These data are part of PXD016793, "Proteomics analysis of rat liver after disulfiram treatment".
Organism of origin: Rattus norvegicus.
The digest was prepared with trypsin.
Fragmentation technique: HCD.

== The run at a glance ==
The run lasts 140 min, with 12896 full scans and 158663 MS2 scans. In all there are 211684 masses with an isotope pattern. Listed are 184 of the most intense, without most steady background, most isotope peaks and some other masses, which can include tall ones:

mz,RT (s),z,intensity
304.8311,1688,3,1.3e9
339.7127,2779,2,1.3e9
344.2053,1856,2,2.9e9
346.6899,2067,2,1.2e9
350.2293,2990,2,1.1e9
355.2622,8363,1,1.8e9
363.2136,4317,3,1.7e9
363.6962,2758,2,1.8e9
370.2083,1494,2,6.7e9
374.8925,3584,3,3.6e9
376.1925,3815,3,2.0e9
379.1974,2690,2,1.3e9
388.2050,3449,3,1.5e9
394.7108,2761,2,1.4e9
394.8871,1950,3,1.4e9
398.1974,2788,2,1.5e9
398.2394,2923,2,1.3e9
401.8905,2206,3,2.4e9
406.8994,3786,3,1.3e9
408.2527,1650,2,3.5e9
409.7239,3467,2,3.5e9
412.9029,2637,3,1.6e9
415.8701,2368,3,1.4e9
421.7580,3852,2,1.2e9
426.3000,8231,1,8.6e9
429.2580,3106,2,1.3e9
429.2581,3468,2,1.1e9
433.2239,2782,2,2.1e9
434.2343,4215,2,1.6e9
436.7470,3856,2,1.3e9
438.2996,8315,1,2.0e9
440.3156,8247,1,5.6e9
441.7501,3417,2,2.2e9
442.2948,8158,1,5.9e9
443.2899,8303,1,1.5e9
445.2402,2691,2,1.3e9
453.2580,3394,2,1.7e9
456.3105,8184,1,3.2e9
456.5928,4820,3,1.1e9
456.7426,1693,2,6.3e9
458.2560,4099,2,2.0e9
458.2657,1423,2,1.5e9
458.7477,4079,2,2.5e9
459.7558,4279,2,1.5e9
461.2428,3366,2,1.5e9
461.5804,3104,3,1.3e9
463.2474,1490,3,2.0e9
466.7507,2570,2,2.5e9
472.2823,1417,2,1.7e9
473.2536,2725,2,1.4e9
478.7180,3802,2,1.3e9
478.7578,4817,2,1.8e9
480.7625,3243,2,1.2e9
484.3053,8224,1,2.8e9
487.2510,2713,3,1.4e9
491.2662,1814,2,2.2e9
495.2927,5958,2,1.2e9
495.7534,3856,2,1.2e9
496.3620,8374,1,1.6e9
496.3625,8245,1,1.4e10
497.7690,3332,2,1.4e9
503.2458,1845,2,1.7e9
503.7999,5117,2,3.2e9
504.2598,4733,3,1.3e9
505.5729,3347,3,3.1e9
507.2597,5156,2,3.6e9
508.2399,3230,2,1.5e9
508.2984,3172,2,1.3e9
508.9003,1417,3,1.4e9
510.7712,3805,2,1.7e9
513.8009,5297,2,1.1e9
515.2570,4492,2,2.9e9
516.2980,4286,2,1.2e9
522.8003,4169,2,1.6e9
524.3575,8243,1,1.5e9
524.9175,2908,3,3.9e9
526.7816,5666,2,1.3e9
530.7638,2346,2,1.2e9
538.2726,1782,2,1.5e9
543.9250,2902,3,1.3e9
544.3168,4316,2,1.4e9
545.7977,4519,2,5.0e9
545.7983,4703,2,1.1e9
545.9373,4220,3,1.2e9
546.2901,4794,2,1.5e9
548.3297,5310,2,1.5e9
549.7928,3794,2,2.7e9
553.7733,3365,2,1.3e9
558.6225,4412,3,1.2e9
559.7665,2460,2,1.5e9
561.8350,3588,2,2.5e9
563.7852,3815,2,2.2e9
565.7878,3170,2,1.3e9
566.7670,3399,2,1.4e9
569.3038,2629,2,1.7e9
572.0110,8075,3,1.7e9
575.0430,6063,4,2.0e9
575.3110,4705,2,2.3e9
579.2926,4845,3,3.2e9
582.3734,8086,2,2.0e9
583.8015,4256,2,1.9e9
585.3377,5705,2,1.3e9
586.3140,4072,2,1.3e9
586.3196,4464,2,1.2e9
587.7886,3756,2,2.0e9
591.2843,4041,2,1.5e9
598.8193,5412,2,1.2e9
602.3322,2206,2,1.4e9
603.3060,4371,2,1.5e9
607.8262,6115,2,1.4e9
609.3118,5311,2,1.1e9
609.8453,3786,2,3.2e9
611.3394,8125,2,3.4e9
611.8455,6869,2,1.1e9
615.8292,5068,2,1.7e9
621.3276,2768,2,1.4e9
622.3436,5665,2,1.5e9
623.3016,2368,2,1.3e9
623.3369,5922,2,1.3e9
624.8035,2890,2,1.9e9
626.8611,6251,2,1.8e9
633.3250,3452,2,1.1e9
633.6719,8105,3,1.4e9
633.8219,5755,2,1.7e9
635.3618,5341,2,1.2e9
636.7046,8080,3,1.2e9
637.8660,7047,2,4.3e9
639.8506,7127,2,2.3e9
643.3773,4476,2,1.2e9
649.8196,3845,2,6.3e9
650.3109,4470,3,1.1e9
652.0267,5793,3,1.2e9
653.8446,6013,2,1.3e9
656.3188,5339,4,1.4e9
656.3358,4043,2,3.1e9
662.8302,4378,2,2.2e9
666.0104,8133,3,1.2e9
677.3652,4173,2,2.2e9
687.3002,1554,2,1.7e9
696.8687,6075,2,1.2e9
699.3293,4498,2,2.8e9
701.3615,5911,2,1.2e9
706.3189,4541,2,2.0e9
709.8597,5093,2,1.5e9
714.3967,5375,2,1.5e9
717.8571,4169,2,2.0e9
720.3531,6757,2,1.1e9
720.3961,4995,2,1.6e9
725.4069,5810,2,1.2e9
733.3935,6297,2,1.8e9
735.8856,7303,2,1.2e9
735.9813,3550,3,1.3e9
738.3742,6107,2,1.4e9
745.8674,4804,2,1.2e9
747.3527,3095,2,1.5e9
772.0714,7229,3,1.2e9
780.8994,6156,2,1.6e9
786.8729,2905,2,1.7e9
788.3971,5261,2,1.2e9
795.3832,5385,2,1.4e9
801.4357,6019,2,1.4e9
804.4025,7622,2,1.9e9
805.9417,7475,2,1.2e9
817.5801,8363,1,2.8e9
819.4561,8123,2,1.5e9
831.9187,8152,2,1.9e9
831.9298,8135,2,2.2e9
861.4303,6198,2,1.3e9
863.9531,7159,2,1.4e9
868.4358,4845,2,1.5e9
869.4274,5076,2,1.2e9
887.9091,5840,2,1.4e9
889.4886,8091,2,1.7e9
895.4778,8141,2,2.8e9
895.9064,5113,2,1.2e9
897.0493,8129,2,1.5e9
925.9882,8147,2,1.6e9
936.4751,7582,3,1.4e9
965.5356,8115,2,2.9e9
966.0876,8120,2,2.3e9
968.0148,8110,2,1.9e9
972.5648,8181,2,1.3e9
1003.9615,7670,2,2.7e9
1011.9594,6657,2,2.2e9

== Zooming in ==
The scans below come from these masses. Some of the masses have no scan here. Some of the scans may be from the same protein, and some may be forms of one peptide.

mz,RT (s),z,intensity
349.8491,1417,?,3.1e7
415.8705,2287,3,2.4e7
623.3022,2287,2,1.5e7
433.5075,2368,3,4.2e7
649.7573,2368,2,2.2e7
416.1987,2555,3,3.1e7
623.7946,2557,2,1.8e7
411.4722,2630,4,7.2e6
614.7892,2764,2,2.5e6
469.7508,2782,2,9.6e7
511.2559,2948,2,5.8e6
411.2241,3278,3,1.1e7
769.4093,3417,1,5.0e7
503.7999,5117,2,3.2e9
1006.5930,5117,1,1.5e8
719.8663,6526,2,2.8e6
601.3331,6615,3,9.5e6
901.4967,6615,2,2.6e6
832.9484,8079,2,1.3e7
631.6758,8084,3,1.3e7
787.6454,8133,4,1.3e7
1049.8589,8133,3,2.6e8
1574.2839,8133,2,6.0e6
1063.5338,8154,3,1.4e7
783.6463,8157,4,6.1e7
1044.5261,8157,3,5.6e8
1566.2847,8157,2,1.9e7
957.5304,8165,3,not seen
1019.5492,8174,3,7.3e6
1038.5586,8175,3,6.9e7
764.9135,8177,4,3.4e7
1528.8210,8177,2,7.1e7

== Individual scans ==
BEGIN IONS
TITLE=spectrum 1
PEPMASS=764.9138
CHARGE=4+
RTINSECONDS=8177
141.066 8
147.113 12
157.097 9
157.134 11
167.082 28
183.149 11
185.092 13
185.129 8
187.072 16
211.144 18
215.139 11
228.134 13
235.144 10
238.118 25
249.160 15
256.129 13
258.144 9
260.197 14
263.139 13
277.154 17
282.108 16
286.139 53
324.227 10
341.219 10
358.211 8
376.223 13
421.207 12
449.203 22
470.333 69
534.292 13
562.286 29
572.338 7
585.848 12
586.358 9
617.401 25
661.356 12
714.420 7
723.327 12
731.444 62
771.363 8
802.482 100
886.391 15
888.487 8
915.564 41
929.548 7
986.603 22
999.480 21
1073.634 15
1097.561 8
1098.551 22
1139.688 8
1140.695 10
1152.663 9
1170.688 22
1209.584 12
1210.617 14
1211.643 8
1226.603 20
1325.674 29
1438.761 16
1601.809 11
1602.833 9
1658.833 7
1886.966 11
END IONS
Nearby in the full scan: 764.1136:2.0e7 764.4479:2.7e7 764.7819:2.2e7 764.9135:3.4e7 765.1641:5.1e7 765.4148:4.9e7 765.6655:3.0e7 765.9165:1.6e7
Call: ADVYLVQVLYHVEELDPSALANFPLLK, probability 0.99
From: Glutathione S-transferase alpha-3 (Gsta3, P04904)
Fragment matches: 147.113 y(1)+; 157.097 internal-PS-CO; 157.134 internal-AL-CO; 167.082 internal-PS-H2O; 183.149 internal-PL-CO; 185.092 internal-PS; 185.129 internal-AL; 187.072 b(2)+; 211.144 internal-PL; 228.134 internal-VQ; 235.144 internal-VY-CO; 238.118 internal-PSA-H2O; 249.160 internal-YL-CO; 256.129 internal-PSA; 258.144 a(3)+; 260.197 y(2)+; 263.139 internal-VY; 277.154 internal-YL; 286.139 b(3)+; 324.227 internal-PLL; 341.219 internal-LVQ; 358.211 internal-FPL; 376.223 internal-VYL; 421.207 a(4)+; 449.203 b(4)+; 470.333 y(4)+; 534.292 a(5)+; 562.286 b(5)+; 585.848 y(11)++; 617.401 y(5)+; 661.356 b(6)+; 714.420 y(6)-NH3+; 731.444 y(6)+; 802.482 y(7)+; 888.487 b(8)+; 915.564 y(8)+; 986.603 y(9)+; 1073.634 y(10)+; 1170.688 y(11)+; 1658.833 b(14)+; 1886.966 b(16)+

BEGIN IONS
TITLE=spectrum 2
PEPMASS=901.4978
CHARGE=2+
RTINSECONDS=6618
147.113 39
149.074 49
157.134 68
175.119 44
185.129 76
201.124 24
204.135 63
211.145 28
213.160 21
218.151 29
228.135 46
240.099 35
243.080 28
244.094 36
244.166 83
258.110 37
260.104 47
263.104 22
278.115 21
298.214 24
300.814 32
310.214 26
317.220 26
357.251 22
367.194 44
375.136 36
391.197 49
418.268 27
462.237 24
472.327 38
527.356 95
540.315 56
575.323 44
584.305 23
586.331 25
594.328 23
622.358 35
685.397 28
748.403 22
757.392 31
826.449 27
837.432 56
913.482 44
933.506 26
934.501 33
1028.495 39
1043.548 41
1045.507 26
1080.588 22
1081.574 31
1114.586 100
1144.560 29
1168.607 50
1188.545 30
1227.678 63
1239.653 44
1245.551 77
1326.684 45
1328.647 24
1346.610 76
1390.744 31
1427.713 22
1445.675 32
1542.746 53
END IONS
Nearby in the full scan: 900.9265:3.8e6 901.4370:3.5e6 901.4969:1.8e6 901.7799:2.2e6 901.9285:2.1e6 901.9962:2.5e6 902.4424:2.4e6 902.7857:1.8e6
Call: AILNYIATK(cam)YNLYGK, probability 0.75
From: Glutathione S-transferase alpha-3 (Gsta3, P04904) (or a close relative), if the peptide is right
Fragment matches: 147.113 y(1)+; 157.134 a(2)+; 185.129 b(2)+; 204.135 y(2)+; 298.214 b(3)+; 367.194 y(3)+; 391.197 internal-LNY; 462.237 internal-NYIA; 575.323 b(5)+; 594.328 y(5)+; 757.392 y(6)+; 1043.548 y(8)+; 1114.586 y(9)+; 1227.678 y(10)+; 1390.744 y(11)+

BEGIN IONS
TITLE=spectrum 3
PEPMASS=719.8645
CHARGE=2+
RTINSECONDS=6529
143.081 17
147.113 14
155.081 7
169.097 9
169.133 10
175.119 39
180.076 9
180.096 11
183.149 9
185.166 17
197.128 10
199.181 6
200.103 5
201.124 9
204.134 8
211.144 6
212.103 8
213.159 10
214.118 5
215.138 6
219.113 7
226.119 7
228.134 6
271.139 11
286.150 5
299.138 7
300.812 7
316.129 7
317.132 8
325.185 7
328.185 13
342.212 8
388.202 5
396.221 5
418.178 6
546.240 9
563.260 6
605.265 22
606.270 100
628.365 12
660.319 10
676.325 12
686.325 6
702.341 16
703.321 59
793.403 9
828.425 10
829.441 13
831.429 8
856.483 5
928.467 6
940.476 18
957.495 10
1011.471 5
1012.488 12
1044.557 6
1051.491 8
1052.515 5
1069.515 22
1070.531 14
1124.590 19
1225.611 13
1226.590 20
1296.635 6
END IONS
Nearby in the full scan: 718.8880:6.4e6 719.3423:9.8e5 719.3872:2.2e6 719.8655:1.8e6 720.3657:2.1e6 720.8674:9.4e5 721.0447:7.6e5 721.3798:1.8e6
Call: AAAGVEFEEQFLK, probability 0.99
From: Glutathione S-transferase alpha-3 (Gsta3, P04904)
Fragment matches: 143.081 b(2)+; 147.113 y(1)+; 214.118 b(3)+; 271.139 b(4)+; 388.202 y(6)-H2O++; 793.403 y(6)+; 940.476 y(7)+; 1051.491 y(8)-H2O+; 1069.515 y(8)+; 1225.611 y(10)+; 1296.635 y(11)+

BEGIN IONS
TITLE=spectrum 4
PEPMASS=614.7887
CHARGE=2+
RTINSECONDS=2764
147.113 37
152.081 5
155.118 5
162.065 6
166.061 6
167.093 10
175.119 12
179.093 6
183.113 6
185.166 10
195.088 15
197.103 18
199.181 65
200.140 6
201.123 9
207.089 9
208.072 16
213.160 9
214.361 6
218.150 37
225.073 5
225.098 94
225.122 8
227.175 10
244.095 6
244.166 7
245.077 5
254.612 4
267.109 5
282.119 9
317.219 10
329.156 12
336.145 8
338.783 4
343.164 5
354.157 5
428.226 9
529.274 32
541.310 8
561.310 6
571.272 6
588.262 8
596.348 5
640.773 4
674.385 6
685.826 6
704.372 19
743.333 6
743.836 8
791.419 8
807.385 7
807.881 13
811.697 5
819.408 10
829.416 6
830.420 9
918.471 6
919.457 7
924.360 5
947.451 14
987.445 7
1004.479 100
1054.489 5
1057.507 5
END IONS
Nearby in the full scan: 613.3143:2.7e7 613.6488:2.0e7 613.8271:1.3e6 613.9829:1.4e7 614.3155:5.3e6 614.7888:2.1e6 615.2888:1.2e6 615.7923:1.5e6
Call: SHGQDYLVGN(-nh3)R, probability 0.70
From: Glutathione S-transferase alpha-3 (Gsta3, P04904) (or a close relative), if the peptide is right
Fragment matches: 175.119 y(1)+; 197.103 a(2)+; 207.089 b(2)-H2O+; 225.098 b(2)+; 282.119 b(3)+; 329.156 y(3)+; 428.226 y(4)+; 541.310 y(5)+; 571.272 y(10)++; 704.372 y(6)+; 819.408 y(7)+; 947.451 y(8)+; 987.445 y(9)-NH3+; 1004.479 y(9)+

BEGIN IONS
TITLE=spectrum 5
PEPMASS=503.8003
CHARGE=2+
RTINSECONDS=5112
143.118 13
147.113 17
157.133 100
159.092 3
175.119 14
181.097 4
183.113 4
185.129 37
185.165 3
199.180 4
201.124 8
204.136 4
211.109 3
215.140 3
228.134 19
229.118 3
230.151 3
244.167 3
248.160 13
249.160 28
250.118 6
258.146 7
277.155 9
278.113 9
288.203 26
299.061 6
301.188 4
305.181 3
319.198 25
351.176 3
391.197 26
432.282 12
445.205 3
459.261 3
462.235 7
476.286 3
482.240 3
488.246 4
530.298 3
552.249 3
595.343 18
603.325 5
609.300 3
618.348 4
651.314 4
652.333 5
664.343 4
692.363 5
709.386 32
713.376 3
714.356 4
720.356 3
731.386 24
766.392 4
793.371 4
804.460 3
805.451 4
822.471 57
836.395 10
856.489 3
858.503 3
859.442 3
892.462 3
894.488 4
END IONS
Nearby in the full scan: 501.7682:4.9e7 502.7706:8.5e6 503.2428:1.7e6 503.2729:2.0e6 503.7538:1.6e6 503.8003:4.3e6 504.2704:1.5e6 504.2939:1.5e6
Call: AILNYIATK, probability 0.99
From: Glutathione S-transferase alpha-3 (Gsta3, P04904) (or a close relative)
Fragment matches: 147.113 y(1)+; 157.133 a(2)+; 185.129 b(2)+; 228.134 internal-LN; 230.151 y(2)-H2O+; 248.160 y(2)+; 249.160 internal-YI-CO; 250.118 internal-NY-CO; 277.155 internal-YI; 278.113 internal-NY; 301.188 y(3)-H2O+; 319.198 y(3)+; 391.197 internal-LNY; 432.282 y(4)+; 462.235 internal-NYIA; 595.343 y(5)+; 692.363 y(6)-NH3+; 709.386 y(6)+; 804.460 y(7)-H2O+; 805.451 y(7)-NH3+; 822.471 y(7)+

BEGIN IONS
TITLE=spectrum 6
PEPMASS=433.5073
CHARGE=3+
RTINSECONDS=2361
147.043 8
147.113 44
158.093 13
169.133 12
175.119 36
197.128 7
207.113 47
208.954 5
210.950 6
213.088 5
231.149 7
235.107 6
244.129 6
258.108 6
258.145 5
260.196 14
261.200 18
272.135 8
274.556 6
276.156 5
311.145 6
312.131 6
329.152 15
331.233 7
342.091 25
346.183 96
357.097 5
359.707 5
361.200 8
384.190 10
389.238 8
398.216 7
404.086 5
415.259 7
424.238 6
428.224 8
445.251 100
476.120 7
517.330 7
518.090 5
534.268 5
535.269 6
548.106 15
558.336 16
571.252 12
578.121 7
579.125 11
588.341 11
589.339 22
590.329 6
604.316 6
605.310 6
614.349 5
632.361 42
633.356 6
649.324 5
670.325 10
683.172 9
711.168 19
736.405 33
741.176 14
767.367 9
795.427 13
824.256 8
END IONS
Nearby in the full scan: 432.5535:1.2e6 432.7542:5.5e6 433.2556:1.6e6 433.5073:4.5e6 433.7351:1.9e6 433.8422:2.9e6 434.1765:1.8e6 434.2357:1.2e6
Call: SHGQDYLVGNR plus an iron(III) ion in place of three protons (+52.911 Da), site not determined, probability 0.90
From: Glutathione S-transferase alpha-3 (Gsta3, P04904) (or a close relative)
Fragment matches: 158.093 y(1)-NH3+; 175.119 y(1)+; 272.135 y(2)-NH3+; 329.152 y(3)-NH3+; 346.183 y(3)+; 361.200 y(6)++; 428.224 y(4)-NH3+; 445.251 y(4)+; 558.336 y(5)+; 578.121 b(5)+; 741.176 b(6)+

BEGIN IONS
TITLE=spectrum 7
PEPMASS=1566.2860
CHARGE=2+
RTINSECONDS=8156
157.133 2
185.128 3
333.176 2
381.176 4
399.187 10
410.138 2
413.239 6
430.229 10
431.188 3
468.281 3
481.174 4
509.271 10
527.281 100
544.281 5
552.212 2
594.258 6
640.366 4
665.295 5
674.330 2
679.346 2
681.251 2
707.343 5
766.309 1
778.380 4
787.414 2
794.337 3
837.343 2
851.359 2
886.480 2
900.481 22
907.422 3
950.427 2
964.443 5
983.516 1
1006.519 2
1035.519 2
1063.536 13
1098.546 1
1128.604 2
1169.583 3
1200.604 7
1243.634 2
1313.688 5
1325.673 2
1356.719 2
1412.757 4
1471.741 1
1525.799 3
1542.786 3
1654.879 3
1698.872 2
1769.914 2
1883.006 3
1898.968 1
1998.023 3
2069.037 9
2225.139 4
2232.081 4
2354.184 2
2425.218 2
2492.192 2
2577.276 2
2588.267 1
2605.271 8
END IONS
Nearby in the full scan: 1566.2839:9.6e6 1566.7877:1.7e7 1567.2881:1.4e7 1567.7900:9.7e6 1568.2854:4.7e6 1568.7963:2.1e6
Call: ALIDMYAEGVADLDEIVLHYPYIPPGEK, probability 0.99
From: Glutathione S-transferase alpha-3 (Gsta3, P04904)
Fragment matches: 157.133 a(2)+; 185.128 b(2)+; 333.176 y(3)+; 381.176 internal-PPGE; 410.138 internal-DMY; 413.239 b(4)+; 430.229 y(4)+; 481.174 internal-DMYA; 509.271 y(5)-H2O+; 527.281 y(5)+; 544.281 b(5)+; 640.366 y(6)+; 679.346 a(6)+; 707.343 b(6)+; 778.380 b(7)+; 900.481 y(8)+; 907.422 b(8)+; 964.443 b(9)+; 1063.536 y(9)+; 1200.604 y(10)+; 1313.688 y(11)+; 1412.757 y(12)+; 1654.879 y(14)+; 1769.914 y(15)+; 1883.006 y(16)+; 1998.023 y(17)+; 2069.037 b(19)+; 2225.139 y(20)+; 2232.081 b(20)+; 2354.184 y(21)+; 2425.218 y(22)+; 2492.192 b(22)+; 2577.276 a(23)+; 2588.267 y(23)+; 2605.271 b(23)+

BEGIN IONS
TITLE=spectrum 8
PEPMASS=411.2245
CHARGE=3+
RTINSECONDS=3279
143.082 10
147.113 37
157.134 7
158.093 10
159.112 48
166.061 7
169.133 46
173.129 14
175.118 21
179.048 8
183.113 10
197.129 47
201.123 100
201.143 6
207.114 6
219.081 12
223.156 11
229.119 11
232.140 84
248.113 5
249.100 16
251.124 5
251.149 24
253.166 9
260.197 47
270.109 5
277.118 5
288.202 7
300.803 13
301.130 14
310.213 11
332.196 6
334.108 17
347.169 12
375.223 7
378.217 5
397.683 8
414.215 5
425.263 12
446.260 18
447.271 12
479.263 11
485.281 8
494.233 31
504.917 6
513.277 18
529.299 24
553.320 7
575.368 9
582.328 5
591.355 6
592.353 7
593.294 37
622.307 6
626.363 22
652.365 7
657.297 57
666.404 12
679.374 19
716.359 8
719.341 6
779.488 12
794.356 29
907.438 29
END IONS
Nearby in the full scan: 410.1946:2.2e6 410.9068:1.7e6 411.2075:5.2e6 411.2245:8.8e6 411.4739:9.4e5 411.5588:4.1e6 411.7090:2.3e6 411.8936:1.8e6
Call: KPVLHYFDGR, probability 0.99
From: Glutathione S-transferase alpha-3 (Gsta3, P04904) (or a close relative)
Fragment matches: 158.093 y(1)-NH3+; 175.118 y(1)+; 232.140 y(2)+; 310.213 internal-PVL; 347.169 y(3)+; 397.683 y(6)++; 414.215 internal-LHY; 447.271 internal-PVLH; 494.233 y(4)+; 513.277 internal-VLHY; 575.368 b(5)+; 657.297 y(5)+; 794.356 y(6)+; 907.438 y(7)+

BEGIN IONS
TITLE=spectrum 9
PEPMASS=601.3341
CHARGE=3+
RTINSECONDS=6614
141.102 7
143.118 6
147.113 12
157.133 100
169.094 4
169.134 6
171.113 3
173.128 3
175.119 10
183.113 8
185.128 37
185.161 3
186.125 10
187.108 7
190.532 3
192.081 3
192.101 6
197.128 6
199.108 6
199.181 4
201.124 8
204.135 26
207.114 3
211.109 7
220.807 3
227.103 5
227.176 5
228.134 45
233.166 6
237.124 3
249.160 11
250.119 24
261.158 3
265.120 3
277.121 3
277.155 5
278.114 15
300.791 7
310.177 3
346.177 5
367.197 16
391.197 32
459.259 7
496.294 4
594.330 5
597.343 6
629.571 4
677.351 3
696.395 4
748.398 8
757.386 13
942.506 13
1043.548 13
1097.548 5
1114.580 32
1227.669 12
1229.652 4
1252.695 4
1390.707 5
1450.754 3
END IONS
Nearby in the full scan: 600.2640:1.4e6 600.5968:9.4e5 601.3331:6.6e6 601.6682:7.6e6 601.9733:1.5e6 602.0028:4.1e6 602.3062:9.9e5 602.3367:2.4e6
Against scan 5, the neutral mass is about 795.39 Da heavier. The peaks in common include that scan's b(2)+ and y(1)+. Shifted by that mass: scan 5's y(2)+ to 1043.548 (y(8)+ here), y(3)+ to 1114.580 (y(9)+ here), y(4)+ to 1227.669 (y(10)+ here).
Call: AILNYIATK(cam)YNLYGK, probability 0.90
From: Glutathione S-transferase alpha-3 (Gsta3, P04904) (or a close relative)
Fragment matches: 147.113 y(1)+; 157.133 a(2)+; 185.128 b(2)+; 186.125 y(2)-H2O+; 187.108 y(2)-NH3+; 199.181 internal-IL-CO; 204.135 y(2)+; 227.176 internal-IL; 228.134 internal-LN; 249.160 internal-YI-CO; 250.119 internal-NY-CO; 277.155 internal-YI; 278.114 internal-NY; 367.197 y(3)+; 391.197 internal-LNY; 594.330 y(5)+; 757.386 y(6)+; 942.506 y(7)+; 1043.548 y(8)+; 1097.548 y(9)-NH3+; 1114.580 y(9)+; 1227.669 y(10)+

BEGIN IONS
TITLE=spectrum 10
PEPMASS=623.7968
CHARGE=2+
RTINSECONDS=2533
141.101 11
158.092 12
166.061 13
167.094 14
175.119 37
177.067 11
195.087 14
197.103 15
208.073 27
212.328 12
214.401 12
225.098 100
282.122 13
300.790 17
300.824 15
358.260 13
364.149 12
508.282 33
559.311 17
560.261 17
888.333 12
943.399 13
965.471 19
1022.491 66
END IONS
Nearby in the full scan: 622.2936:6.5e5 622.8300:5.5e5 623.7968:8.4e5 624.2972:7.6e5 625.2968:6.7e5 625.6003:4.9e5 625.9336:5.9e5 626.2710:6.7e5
Call: SHGQDYLVGN(deam)R, probability 0.75
From: Glutathione S-transferase alpha-3 (Gsta3, P04904) (or a close relative), if the peptide is right
Fragment matches: 158.092 y(1)-NH3+; 167.094 internal-HG-CO; 175.119 y(1)+; 195.087 internal-HG; 197.103 a(2)+; 225.098 b(2)+; 282.122 b(3)+; 965.471 y(8)+; 1022.491 y(9)+

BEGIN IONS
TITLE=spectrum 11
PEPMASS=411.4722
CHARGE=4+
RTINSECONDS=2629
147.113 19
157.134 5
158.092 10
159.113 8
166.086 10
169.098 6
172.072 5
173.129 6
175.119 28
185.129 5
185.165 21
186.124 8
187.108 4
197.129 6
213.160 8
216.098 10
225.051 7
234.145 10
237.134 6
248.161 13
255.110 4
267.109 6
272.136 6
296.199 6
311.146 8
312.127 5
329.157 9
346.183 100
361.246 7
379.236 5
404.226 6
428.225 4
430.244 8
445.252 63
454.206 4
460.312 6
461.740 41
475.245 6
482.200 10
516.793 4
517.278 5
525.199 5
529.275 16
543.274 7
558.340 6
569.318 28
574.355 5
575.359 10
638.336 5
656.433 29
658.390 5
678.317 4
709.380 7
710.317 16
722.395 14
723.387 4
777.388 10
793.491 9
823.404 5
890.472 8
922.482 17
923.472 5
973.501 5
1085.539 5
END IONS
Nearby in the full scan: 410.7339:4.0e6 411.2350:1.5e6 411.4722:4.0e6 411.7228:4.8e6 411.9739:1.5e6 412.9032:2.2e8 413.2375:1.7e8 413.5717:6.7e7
Call: VLKSH(cam)GQDYLVGNR, probability 0.35; or VLK(cam)SHGQDYLVGNR, probability 0.30; or (cam)-VLKSHGQDYLVGNR, probability 0.05
From: Glutathione S-transferase alpha-3 (Gsta3, P04904) (or a close relative), if the peptide is right
Fragment matches for the leading candidate: 158.092 y(1)-NH3+; 172.072 internal-GN; 175.119 y(1)+; 185.165 a(2)+; 213.160 b(2)+; 272.136 y(2)-NH3+; 329.157 y(3)-NH3+; 346.183 y(3)+; 404.226 b(7)++; 428.225 y(4)-NH3+; 445.252 y(4)+; 461.740 b(8)++; 543.274 b(9)++; 558.340 y(5)+; 922.482 b(8)+; 1085.539 b(9)+

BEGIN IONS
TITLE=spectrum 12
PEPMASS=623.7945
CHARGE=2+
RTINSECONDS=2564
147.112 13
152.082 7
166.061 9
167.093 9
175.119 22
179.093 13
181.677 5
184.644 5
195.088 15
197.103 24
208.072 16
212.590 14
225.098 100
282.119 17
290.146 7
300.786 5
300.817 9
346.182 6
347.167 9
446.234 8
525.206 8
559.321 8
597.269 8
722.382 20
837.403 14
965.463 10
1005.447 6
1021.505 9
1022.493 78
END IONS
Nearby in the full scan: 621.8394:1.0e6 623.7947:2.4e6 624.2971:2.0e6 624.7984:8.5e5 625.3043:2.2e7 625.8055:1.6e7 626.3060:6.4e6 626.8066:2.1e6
Call: SHGQDYLVGN(deam)R, probability 0.98
From: Glutathione S-transferase alpha-3 (Gsta3, P04904) (or a close relative)
Fragment matches: 167.093 internal-HG-CO; 175.119 y(1)+; 195.088 internal-HG; 197.103 a(2)+; 225.098 b(2)+; 282.119 b(3)+; 290.146 y(2)+; 347.167 y(3)+; 446.234 y(4)+; 525.206 b(5)+; 559.321 y(5)+; 722.382 y(6)+; 837.403 y(7)+; 965.463 y(8)+; 1022.493 y(9)+

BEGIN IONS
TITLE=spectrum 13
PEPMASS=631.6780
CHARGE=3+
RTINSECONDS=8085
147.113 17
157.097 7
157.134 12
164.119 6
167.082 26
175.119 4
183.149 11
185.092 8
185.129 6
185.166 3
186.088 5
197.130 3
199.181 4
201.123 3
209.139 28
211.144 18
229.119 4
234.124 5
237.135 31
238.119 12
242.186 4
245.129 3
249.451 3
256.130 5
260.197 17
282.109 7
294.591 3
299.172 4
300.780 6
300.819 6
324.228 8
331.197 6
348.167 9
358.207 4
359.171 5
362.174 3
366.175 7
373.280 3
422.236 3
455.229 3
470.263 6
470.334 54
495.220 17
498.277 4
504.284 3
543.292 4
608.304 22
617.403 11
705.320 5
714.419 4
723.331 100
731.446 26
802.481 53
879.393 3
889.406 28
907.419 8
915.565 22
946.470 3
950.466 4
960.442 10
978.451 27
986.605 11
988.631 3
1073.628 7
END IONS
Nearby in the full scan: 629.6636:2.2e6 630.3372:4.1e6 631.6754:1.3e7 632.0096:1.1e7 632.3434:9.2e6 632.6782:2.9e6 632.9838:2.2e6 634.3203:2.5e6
Against scan 1, this peptide measures about 1163.61 Da lighter. The peaks in common include that scan's y(2)+, y(4)+, y(5)+, y(6)+, y(7)+, y(8)+, y(9)+ and y(10)+. Moved by the same mass: scan 1's b(14)+ to 495.220 (b(4)+ here).
Call: HVEELDPSALANFPLLK, probability 0.99
From: Glutathione S-transferase alpha-3 (Gsta3, P04904)
Fragment matches: 147.113 y(1)+; 157.097 internal-PS-CO; 157.134 internal-AL-CO; 167.082 internal-PS-H2O; 183.149 internal-PL-CO; 185.092 internal-PS; 185.129 internal-AL; 186.088 internal-AN; 201.123 internal-VE-CO; 209.139 a(2)+; 211.144 internal-PL; 229.119 internal-VE; 237.135 b(2)+; 238.119 internal-PSA-H2O; 242.186 y(2)-H2O+; 245.129 internal-FP; 256.130 internal-PSA; 260.197 y(2)+; 299.172 internal-LAN; 324.228 internal-PLL; 348.167 b(3)-H2O+; 359.171 internal-NFP; 366.175 b(3)+; 373.280 y(3)+; 470.334 y(4)+; 495.220 b(4)+; 608.304 b(5)+; 617.403 y(5)+; 705.320 b(6)-H2O+; 714.419 y(6)-NH3+; 723.331 b(6)+; 731.446 y(6)+; 802.481 y(7)+; 889.406 b(8)-H2O+; 907.419 b(8)+; 915.565 y(8)+; 960.442 b(9)-H2O+; 978.451 b(9)+; 986.605 y(9)+; 1073.628 y(10)+

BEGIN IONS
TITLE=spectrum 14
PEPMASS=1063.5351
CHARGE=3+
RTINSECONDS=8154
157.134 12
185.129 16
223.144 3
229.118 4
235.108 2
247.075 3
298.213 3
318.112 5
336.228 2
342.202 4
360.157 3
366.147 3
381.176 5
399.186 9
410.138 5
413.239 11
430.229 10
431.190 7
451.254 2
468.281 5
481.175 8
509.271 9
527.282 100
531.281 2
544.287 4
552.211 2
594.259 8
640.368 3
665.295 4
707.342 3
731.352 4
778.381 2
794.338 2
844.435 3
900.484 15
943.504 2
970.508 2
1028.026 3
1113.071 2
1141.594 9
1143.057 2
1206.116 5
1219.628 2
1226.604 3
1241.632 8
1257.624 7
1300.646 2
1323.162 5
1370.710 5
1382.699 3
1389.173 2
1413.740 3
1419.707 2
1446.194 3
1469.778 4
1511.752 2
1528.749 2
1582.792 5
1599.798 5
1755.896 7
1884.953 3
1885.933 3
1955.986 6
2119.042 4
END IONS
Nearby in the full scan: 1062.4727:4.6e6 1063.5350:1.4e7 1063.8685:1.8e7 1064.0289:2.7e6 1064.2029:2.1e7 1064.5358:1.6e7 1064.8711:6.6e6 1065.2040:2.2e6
Relative to scan 7, this peptide measures about 57.03 Da heavier. Recurring here: scan 7's b(4)+, b(5)+, b(6)+, b(7)+, y(4)+, y(5)+, y(6)+ and y(8)+. Shifted by that mass: scan 7's y(10)+ to 1257.624, y(11)+ to 1370.710, y(12)+ to 1469.778.
Call: ALIDMYAEGVADLDEIVLH(cam)YPYIPPGEK, probability 0.75
From: Glutathione S-transferase alpha-3 (Gsta3, P04904), if the peptide is right
Fragment matches: 157.134 a(2)+; 185.129 b(2)+; 229.118 internal-ID; 235.108 internal-YA; 247.075 internal-DM; 298.213 b(3)+; 342.202 internal-LID; 360.157 internal-IDM; 366.147 internal-MYA; 381.176 internal-PPGE; 410.138 internal-DMY; 413.239 b(4)+; 430.229 y(4)+; 481.175 internal-DMYA; 509.271 y(5)-H2O+; 527.282 y(5)+; 544.287 b(5)+; 640.368 y(6)+; 707.342 b(6)+; 778.381 b(7)+; 900.484 y(8)+; 970.508 y(16)++; 1028.026 y(17)++; 1113.071 y(19)++; 1141.594 y(20)++; 1206.116 y(21)++; 1241.632 y(22)++; 1257.624 y(10)+; 1323.162 y(23)++; 1370.710 y(11)+; 1419.707 b(25)-H2O++; 1446.194 y(25)++; 1469.778 y(12)+

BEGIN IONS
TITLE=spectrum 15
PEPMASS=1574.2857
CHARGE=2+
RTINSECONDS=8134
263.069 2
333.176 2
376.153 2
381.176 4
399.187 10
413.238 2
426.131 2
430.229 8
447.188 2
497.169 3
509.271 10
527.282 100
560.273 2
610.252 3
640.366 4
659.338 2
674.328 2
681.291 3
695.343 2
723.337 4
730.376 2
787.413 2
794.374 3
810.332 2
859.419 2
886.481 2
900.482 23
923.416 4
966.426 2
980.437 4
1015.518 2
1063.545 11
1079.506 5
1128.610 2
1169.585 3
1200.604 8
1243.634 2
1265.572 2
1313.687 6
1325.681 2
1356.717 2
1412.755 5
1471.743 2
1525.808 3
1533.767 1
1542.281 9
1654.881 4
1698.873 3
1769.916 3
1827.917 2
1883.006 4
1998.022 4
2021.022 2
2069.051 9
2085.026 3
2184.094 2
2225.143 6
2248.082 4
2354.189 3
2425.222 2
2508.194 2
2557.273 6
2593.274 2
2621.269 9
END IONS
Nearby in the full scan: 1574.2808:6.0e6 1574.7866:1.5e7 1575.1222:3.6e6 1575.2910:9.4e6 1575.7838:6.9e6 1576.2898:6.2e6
Against scan 7, this peptide measures about 16.00 Da heavier. Recurring here: scan 7's y(12)+, y(14)+, y(15)+, y(16)+, y(17)+, y(20)+, y(21)+ and y(22)+. Shifted by that mass: that scan's b(5)+ to 560.273, b(6)+ to 723.337, b(7)+ to 794.374, b(8)+ to 923.416, b(9)+ to 980.437.
Call: ALIDM(ox)YAEGVADLDEIVLHYPYIPPGEK, probability 0.99
From: Glutathione S-transferase alpha-3 (Gsta3, P04904)
Fragment matches: 263.069 internal-DM(ox); 333.176 y(3)+; 376.153 internal-IDM(ox); 381.176 internal-PPGE; 413.238 b(4)+; 426.131 internal-DM(ox)Y; 430.229 y(4)+; 497.169 internal-DM(ox)YA; 509.271 y(5)-H2O+; 527.282 y(5)+; 560.273 b(5)+; 640.366 y(6)+; 659.338 b(6)-CH4SO+; 695.343 a(6)+; 723.337 b(6)+; 730.376 b(7)-CH4SO+; 794.374 b(7)+; 859.419 b(8)-CH4SO+; 900.482 y(8)+; 923.416 b(8)+; 980.437 b(9)+; 1063.545 y(9)+; 1079.506 b(10)+; 1200.604 y(10)+; 1265.572 b(12)+; 1313.687 y(11)+; 1412.755 y(12)+; 1542.281 prec-CH4SO++; 1654.881 y(14)+; 1769.916 y(15)+; 1883.006 y(16)+; 1998.022 y(17)+; 2021.022 b(19)-CH4SO+; 2069.051 y(18)+; 2085.026 b(19)+; 2184.094 b(20)-CH4SO+; 2225.143 y(20)+; 2248.082 b(20)+; 2354.189 y(21)+; 2425.222 y(22)+; 2508.194 b(22)+; 2557.273 b(23)-CH4SO+; 2593.274 a(23)+; 2621.269 b(23)+

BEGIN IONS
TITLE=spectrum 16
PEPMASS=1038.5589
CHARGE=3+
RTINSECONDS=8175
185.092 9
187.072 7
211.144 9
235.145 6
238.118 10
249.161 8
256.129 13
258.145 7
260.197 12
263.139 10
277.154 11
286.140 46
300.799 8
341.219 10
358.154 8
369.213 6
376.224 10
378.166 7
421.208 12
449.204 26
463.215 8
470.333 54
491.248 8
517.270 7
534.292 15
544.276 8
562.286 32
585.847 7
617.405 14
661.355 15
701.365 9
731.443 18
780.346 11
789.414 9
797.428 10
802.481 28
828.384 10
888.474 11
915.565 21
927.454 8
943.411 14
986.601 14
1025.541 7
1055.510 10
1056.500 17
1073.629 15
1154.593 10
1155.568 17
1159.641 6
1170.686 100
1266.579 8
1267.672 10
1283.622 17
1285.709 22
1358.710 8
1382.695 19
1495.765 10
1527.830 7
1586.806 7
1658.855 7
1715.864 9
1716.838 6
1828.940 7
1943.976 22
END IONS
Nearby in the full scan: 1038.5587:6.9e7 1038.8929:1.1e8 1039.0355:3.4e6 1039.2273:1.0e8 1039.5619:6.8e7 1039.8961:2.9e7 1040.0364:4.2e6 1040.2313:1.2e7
Against scan 1, this peptide measures about 57.03 Da heavier. Recurring here: scan 1's y(5)+, y(6)+, y(7)+, y(8)+, y(9)+, y(10)+, y(11)+ and y(11)++. Moved by the same mass: that scan's b(14)+ to 1715.864, b(16)+ to 1943.976.
Call: ADVYLVQVLYH(cam)VEELDPSALANFPLLK, probability 0.70
From: Glutathione S-transferase alpha-3 (Gsta3, P04904), if the peptide is right
Fragment matches: 185.092 internal-PS; 187.072 b(2)+; 211.144 internal-PL; 235.145 internal-VY-CO; 238.118 internal-PSA-H2O; 249.161 internal-YL-CO; 256.129 internal-PSA; 258.145 a(3)+; 260.197 y(2)+; 263.139 internal-VY; 277.154 internal-YL; 286.140 b(3)+; 341.219 internal-LVQ; 358.154 internal-YH(cam); 369.213 internal-PSAL; 376.224 internal-VYL; 378.166 internal-DVY; 421.208 a(4)+; 449.204 b(4)+; 470.333 y(4)+; 491.248 internal-DVYL; 534.292 a(5)+; 544.276 b(5)-H2O+; 562.286 b(5)+; 585.847 y(11)++; 617.405 y(5)+; 661.355 b(6)+; 731.443 y(6)+; 789.414 b(7)+; 802.481 y(7)+; 888.474 b(8)+; 915.565 y(8)+; 986.601 y(9)+; 1073.629 y(10)+; 1170.686 y(11)+; 1267.672 y(22)-H2O++; 1285.709 y(12)+; 1358.710 b(11)+; 1527.830 y(14)+; 1586.806 b(13)+; 1715.864 b(14)+; 1828.940 b(15)+; 1943.976 b(16)+

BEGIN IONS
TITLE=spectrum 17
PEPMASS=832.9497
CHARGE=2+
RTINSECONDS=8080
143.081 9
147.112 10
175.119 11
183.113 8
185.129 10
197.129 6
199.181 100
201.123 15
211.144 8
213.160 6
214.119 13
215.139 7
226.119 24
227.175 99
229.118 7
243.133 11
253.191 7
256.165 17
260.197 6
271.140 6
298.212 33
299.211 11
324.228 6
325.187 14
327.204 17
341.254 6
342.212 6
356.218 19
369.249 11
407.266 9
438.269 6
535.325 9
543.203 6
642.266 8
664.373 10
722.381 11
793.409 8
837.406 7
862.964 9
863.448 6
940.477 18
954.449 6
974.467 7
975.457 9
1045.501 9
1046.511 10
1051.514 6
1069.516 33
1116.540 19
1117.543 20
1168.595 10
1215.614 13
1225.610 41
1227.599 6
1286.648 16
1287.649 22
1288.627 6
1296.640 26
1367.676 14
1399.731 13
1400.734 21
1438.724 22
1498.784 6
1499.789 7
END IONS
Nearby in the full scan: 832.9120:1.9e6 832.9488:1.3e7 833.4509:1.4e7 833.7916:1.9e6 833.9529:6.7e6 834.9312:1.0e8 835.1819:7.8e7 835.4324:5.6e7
Relative to scan 3, this peptide measures about 226.17 Da heavier. Recurring here: scan 3's y(1)+, y(6)+, y(7)+, y(8)+, y(10)+ and y(11)+. Shifted by that mass: that scan's b(2)+ to 369.249 (b(4)+ here).
Call: LLAAAGVEFEEQFLK, probability 0.99
From: Glutathione S-transferase alpha-3 (Gsta3, P04904)
Fragment matches: 143.081 internal-AA; 147.112 y(1)+; 185.129 internal-LA; 199.181 a(2)+; 201.123 internal-VE-CO; 214.119 internal-AAA; 227.175 b(2)+; 229.118 internal-VE; 256.165 internal-LAA; 260.197 y(2)+; 271.140 internal-AAAG; 298.212 b(3)+; 327.204 internal-LAAA; 341.254 a(4)+; 369.249 b(4)+; 407.266 y(3)+; 535.325 y(4)+; 664.373 y(5)+; 793.409 y(6)+; 940.477 y(7)+; 1051.514 y(8)-H2O+; 1069.516 y(8)+; 1168.595 y(9)+; 1225.610 y(10)+; 1296.640 y(11)+; 1367.676 y(12)+; 1438.724 y(13)+

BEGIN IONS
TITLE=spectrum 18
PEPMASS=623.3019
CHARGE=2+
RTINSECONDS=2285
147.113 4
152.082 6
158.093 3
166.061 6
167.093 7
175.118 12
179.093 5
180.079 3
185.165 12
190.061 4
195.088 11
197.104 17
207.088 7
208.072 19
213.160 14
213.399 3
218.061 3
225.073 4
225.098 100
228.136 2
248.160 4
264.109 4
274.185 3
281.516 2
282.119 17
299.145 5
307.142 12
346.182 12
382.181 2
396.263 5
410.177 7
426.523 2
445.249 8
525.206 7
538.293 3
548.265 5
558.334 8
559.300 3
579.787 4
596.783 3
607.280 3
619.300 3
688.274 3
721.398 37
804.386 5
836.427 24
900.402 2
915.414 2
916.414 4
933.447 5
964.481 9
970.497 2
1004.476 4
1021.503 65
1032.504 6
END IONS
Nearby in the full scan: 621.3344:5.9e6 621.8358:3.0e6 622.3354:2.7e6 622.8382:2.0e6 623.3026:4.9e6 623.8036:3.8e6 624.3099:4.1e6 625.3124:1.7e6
Against scan 12, the neutral mass is about 0.99 Da lighter. Recurring here: scan 12's b(2)+, b(3)+, b(5)+ and y(1)+. Shifted by that mass: scan 12's y(3)+ to 346.182, y(4)+ to 445.249, y(5)+ to 558.334, y(6)+ to 721.398, y(7)+ to 836.427.
Call: SHGQDYLVGNR, probability 0.99
From: Glutathione S-transferase alpha-3 (Gsta3, P04904) (or a close relative)
Fragment matches: 158.093 y(1)-NH3+; 167.093 internal-HG-CO; 175.118 y(1)+; 185.165 internal-LV-CO; 195.088 internal-HG; 197.104 a(2)+; 207.088 b(2)-H2O+; 213.160 internal-LV; 225.098 b(2)+; 264.109 b(3)-H2O+; 282.119 b(3)+; 346.182 y(3)+; 382.181 a(4)+; 410.177 b(4)+; 445.249 y(4)+; 525.206 b(5)+; 558.334 y(5)+; 579.787 y(10)++; 688.274 b(6)+; 721.398 y(6)+; 836.427 y(7)+; 964.481 y(8)+; 1004.476 y(9)-NH3+; 1021.503 y(9)+

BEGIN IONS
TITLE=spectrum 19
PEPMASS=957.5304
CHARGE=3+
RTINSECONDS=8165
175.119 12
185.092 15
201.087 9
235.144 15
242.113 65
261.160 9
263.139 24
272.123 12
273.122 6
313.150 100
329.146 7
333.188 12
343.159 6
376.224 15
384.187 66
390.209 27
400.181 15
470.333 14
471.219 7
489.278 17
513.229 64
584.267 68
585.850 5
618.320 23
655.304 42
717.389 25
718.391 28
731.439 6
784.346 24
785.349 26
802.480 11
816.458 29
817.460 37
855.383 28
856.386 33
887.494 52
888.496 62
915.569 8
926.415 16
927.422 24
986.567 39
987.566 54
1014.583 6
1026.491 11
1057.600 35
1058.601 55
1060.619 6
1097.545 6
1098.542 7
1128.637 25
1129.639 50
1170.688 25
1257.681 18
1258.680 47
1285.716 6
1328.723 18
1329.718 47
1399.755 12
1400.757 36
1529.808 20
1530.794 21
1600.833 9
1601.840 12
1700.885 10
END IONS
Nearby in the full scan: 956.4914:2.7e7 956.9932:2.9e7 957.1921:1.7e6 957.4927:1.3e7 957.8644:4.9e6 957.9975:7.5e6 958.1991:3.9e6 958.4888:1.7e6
Against scan 1, the neutral mass is about 186.06 Da lighter. The peaks in common include scan 1's y(4)+, y(6)+, y(7)+, y(8)+, y(11)+ and y(11)++. Shifted by that mass: scan 1's b(4)+ to 263.139 (b(2)+ here), b(5)+ to 376.224 (b(3)+ here), b(16)+ to 1700.885 (b(14)+ here).
Call: VYLVQVLYHVEELDPSALANFPLLK, probability 0.90
From: Glutathione S-transferase alpha-3 (Gsta3, P04904)
Fragment matches: 235.144 a(2)+; 263.139 b(2)+; 376.224 b(3)+; 470.333 y(4)+; 585.850 y(11)++; 731.439 y(6)+; 802.480 y(7)+; 915.569 y(8)+; 1170.688 y(11)+; 1285.716 y(12)+; 1700.885 b(14)+

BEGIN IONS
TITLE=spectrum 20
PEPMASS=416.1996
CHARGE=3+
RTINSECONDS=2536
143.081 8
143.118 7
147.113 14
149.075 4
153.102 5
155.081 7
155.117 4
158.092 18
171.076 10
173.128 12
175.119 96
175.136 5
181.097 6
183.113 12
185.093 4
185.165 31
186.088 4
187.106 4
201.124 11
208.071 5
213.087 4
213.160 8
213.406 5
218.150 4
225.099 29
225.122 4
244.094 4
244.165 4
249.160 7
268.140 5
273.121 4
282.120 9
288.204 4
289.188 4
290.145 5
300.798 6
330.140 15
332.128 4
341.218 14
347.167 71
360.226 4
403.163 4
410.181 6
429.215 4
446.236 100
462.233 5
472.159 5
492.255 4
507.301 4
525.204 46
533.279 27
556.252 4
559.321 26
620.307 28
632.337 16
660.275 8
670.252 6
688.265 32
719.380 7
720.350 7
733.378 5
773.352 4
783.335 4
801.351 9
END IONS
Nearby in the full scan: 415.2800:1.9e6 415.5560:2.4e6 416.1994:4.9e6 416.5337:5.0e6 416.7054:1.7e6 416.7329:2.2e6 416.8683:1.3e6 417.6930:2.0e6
The same neutral mass as scan 12, in a different charge state and at about the same time. Recurring here: scan 12's b(2)+, b(3)+, b(5)+, y(1)+, y(2)+, y(3)+, y(4)+ and y(5)+.
Call: SHGQDYLVGN(deam)R, probability 0.99
From: Glutathione S-transferase alpha-3 (Gsta3, P04904) (or a close relative)
Fragment matches: 158.092 y(1)-NH3+; 175.119 y(1)+; 185.165 internal-LV-CO; 186.088 internal-GQ; 213.160 internal-LV; 225.099 b(2)+; 244.094 internal-QD; 273.121 y(2)-NH3+; 282.120 b(3)+; 290.145 y(2)+; 330.140 y(3)-NH3+; 347.167 y(3)+; 410.181 b(4)+; 429.215 y(4)-NH3+; 446.236 y(4)+; 525.204 b(5)+; 559.321 y(5)+; 660.275 a(6)+; 670.252 b(6)-H2O+; 688.265 b(6)+; 773.352 a(7)+; 783.335 b(7)-H2O+; 801.351 b(7)+

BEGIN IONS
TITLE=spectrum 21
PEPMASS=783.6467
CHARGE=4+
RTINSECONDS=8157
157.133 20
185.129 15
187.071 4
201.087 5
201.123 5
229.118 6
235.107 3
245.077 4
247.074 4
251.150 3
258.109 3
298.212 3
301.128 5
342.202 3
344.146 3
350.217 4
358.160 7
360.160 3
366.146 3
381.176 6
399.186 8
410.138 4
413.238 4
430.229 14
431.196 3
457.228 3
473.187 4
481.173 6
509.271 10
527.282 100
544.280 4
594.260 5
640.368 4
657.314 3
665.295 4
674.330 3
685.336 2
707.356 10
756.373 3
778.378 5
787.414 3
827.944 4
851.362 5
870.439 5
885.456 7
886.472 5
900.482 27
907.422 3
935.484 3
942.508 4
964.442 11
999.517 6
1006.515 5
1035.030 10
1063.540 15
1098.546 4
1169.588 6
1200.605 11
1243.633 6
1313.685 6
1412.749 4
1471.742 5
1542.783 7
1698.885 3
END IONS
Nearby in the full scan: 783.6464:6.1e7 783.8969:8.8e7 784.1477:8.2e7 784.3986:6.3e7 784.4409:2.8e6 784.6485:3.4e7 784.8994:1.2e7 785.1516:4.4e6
The same neutral mass as scan 7, in a different charge state and at about the same time. Shared peaks include that scan's y(4)+, y(5)+, y(6)+, y(8)+, y(9)+, y(10)+, y(11)+ and y(12)+.
Call: ALIDMYAEGVADLDEIVLHYPYIPPGEK, probability 0.99
From: Glutathione S-transferase alpha-3 (Gsta3, P04904)
Fragment matches: 157.133 a(2)+; 185.129 b(2)+; 187.071 internal-EG; 201.087 internal-AE; 201.123 internal-ID-CO; 229.118 internal-ID; 235.107 internal-YA; 245.077 internal-DE; 247.074 internal-DM; 251.150 internal-LH; 258.109 internal-AEG; 298.212 b(3)+; 301.128 internal-HY; 342.202 internal-LID; 344.146 internal-DLD; 350.217 internal-VLH; 358.160 internal-LDE; 360.160 internal-IDM; 366.146 internal-MYA; 381.176 internal-PPGE; 410.138 internal-DMY; 413.238 b(4)+; 430.229 y(4)+; 457.228 internal-DEIV; 473.187 internal-DLDE; 481.173 internal-DMYA; 509.271 y(5)-H2O+; 527.282 y(5)+; 544.280 b(5)+; 640.368 y(6)+; 778.378 b(7)+; 827.944 y(14)++; 885.456 y(15)++; 900.482 y(8)+; 907.422 b(8)+; 964.442 b(9)+; 999.517 y(17)++; 1063.540 y(9)+; 1200.605 y(10)+; 1313.685 y(11)+; 1412.749 y(12)+

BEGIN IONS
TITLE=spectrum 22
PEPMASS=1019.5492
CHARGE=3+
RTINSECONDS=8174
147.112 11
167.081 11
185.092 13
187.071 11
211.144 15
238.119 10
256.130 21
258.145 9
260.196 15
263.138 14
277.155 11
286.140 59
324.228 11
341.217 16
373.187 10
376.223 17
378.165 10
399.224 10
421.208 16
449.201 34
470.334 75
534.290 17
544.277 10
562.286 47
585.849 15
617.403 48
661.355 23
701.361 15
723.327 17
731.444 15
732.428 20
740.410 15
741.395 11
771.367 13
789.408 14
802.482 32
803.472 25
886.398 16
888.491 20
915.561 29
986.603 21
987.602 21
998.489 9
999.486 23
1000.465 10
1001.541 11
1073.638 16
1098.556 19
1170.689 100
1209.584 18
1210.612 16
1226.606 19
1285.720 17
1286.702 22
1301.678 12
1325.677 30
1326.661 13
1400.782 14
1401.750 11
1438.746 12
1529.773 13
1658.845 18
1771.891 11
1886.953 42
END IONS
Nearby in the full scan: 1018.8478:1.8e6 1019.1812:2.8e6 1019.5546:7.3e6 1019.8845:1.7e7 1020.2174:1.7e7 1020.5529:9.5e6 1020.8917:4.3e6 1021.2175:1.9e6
The same neutral mass as scan 1, at another charge and at about the same time. Recurring here: scan 1's y(5)+, y(6)+, y(7)+, y(8)+, y(9)+, y(10)+, y(11)+ and y(11)++.
Call: ADVYLVQVLYHVEELDPSALANFPLLK, probability 0.99
From: Glutathione S-transferase alpha-3 (Gsta3, P04904)
Fragment matches: 147.112 y(1)+; 167.081 internal-PS-H2O; 185.092 internal-PS; 187.071 b(2)+; 211.144 internal-PL; 238.119 internal-PSA-H2O; 256.130 internal-PSA; 258.145 a(3)+; 260.196 y(2)+; 263.138 internal-VY; 277.155 internal-YL; 286.140 b(3)+; 324.228 internal-PLL; 341.217 internal-LVQ; 376.223 internal-VYL; 378.165 internal-DVY; 421.208 a(4)+; 449.201 b(4)+; 470.334 y(4)+; 534.290 a(5)+; 544.277 b(5)-H2O+; 562.286 b(5)+; 585.849 y(11)++; 617.403 y(5)+; 661.355 b(6)+; 731.444 y(6)+; 789.408 b(7)+; 802.482 y(7)+; 888.491 b(8)+; 915.561 y(8)+; 986.603 y(9)+; 987.602 y(9)+ 13C; 1073.638 y(10)+; 1170.689 y(11)+; 1285.720 y(12)+; 1301.678 b(11)+; 1658.845 b(14)+; 1886.953 b(16)+

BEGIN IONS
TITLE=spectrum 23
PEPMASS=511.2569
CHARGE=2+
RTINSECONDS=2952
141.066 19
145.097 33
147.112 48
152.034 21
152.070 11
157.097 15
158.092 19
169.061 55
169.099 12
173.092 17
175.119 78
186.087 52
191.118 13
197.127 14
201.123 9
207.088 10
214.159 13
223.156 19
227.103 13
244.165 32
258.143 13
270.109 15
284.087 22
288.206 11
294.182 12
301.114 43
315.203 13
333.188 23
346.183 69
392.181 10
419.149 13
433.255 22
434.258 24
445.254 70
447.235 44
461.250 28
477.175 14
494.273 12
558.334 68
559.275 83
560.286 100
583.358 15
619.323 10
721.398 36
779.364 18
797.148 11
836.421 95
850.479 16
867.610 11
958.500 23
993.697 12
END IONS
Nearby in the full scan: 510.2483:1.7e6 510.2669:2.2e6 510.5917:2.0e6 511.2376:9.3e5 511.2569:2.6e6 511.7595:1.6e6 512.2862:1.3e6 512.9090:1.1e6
Compared with scan 18, the neutral mass is about 224.09 Da lighter. The peaks in common include that scan's y(1)+, y(3)+, y(4)+, y(5)+, y(6)+ and y(7)+. Moved by the same mass: scan 18's b(4)+ to 186.087 (b(2)+ here), b(5)+ to 301.114 (b(3)+ here).
Call: GQDYLVGNR, probability 0.99
From: Glutathione S-transferase alpha-3 (Gsta3, P04904) (or a close relative)
Fragment matches: 157.097 internal-VG; 158.092 a(2)+; 169.061 b(2)-NH3+; 175.119 y(1)+; 186.087 b(2)+; 284.087 b(3)-NH3+; 301.114 b(3)+; 346.183 y(3)+; 392.181 internal-DYL; 445.254 y(4)+; 558.334 y(5)+; 721.398 y(6)+; 836.421 y(7)+

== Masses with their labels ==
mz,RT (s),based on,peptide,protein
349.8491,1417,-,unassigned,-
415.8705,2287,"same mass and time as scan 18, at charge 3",SHGQDYLVGNR,Gsta3 (or a close relative)
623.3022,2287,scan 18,SHGQDYLVGNR,Gsta3 (or a close relative)
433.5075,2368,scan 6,SHGQDYLVGNR with an iron(III) ion in place of three protons (+52.911 Da); the site is not settled,Gsta3 (or a close relative)
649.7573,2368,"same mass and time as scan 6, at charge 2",SHGQDYLVGNR + an iron(III) ion in place of three protons (+52.911 Da) (site open),Gsta3 (or a close relative)
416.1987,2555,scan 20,SHGQDYLVGN(deam)R,Gsta3 (or a close relative)
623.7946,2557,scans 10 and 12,SHGQDYLVGN(deam)R,Gsta3 (or a close relative)
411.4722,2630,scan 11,VLKSH(cam)GQDYLVGNR (only a guess),"Gsta3 (or a close relative), if the peptide is right"
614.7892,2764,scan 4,SHGQDYLVGN(-nh3)R (uncertain),"Gsta3 (or a close relative), if the peptide is right"
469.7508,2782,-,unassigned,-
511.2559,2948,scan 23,GQDYLVGNR,Gsta3 (or a close relative)
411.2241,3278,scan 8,KPVLHYFDGR,Gsta3 (or a close relative)
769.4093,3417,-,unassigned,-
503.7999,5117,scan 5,AILNYIATK,Gsta3 (or a close relative)
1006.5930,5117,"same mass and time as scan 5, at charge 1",AILNYIATK,Gsta3 (or a close relative)
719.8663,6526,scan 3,AAAGVEFEEQFLK,Gsta3
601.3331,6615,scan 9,AILNYIATK(cam)YNLYGK,Gsta3 (or a close relative)
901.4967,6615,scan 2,AILNYIATK(cam)YNLYGK (uncertain),"Gsta3 (or a close relative), if the peptide is right"
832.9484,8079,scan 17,LLAAAGVEFEEQFLK,Gsta3
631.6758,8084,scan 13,HVEELDPSALANFPLLK,Gsta3
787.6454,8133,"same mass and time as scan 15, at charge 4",ALIDM(ox)YAEGVADLDEIVLHYPYIPPGEK,Gsta3
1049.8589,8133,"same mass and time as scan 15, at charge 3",ALIDM(ox)YAEGVADLDEIVLHYPYIPPGEK,Gsta3
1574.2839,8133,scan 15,ALIDM(ox)YAEGVADLDEIVLHYPYIPPGEK,Gsta3
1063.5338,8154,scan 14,ALIDMYAEGVADLDEIVLH(cam)YPYIPPGEK (uncertain),"Gsta3, if the peptide is right"
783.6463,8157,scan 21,ALIDMYAEGVADLDEIVLHYPYIPPGEK,Gsta3
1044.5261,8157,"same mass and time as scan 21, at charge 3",ALIDMYAEGVADLDEIVLHYPYIPPGEK,Gsta3
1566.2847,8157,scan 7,ALIDMYAEGVADLDEIVLHYPYIPPGEK,Gsta3
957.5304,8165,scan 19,VYLVQVLYHVEELDPSALANFPLLK,Gsta3
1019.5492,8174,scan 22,ADVYLVQVLYHVEELDPSALANFPLLK,Gsta3
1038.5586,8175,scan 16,ADVYLVQVLYH(cam)VEELDPSALANFPLLK (uncertain),"Gsta3, if the peptide is right"
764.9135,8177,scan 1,ADVYLVQVLYHVEELDPSALANFPLLK,Gsta3
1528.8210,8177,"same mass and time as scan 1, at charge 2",ADVYLVQVLYHVEELDPSALANFPLLK,Gsta3

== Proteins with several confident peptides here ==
- Scans 1, 3, 5, 6, 7, 8, 9, 12, 13, 15, 17, 18, 19, 20, 21, 22 and 23: 11 peptides of Glutathione S-transferase alpha-3 (Gsta3, P04904). These scans cover residues 4-13, 22-36, 70-84, 90-117, 142-152 and 156-182 of its 221 residues. 5 of the peptides could also come from a close relative. Scans 2, 4, 10, 11, 14 and 16 may belong here too.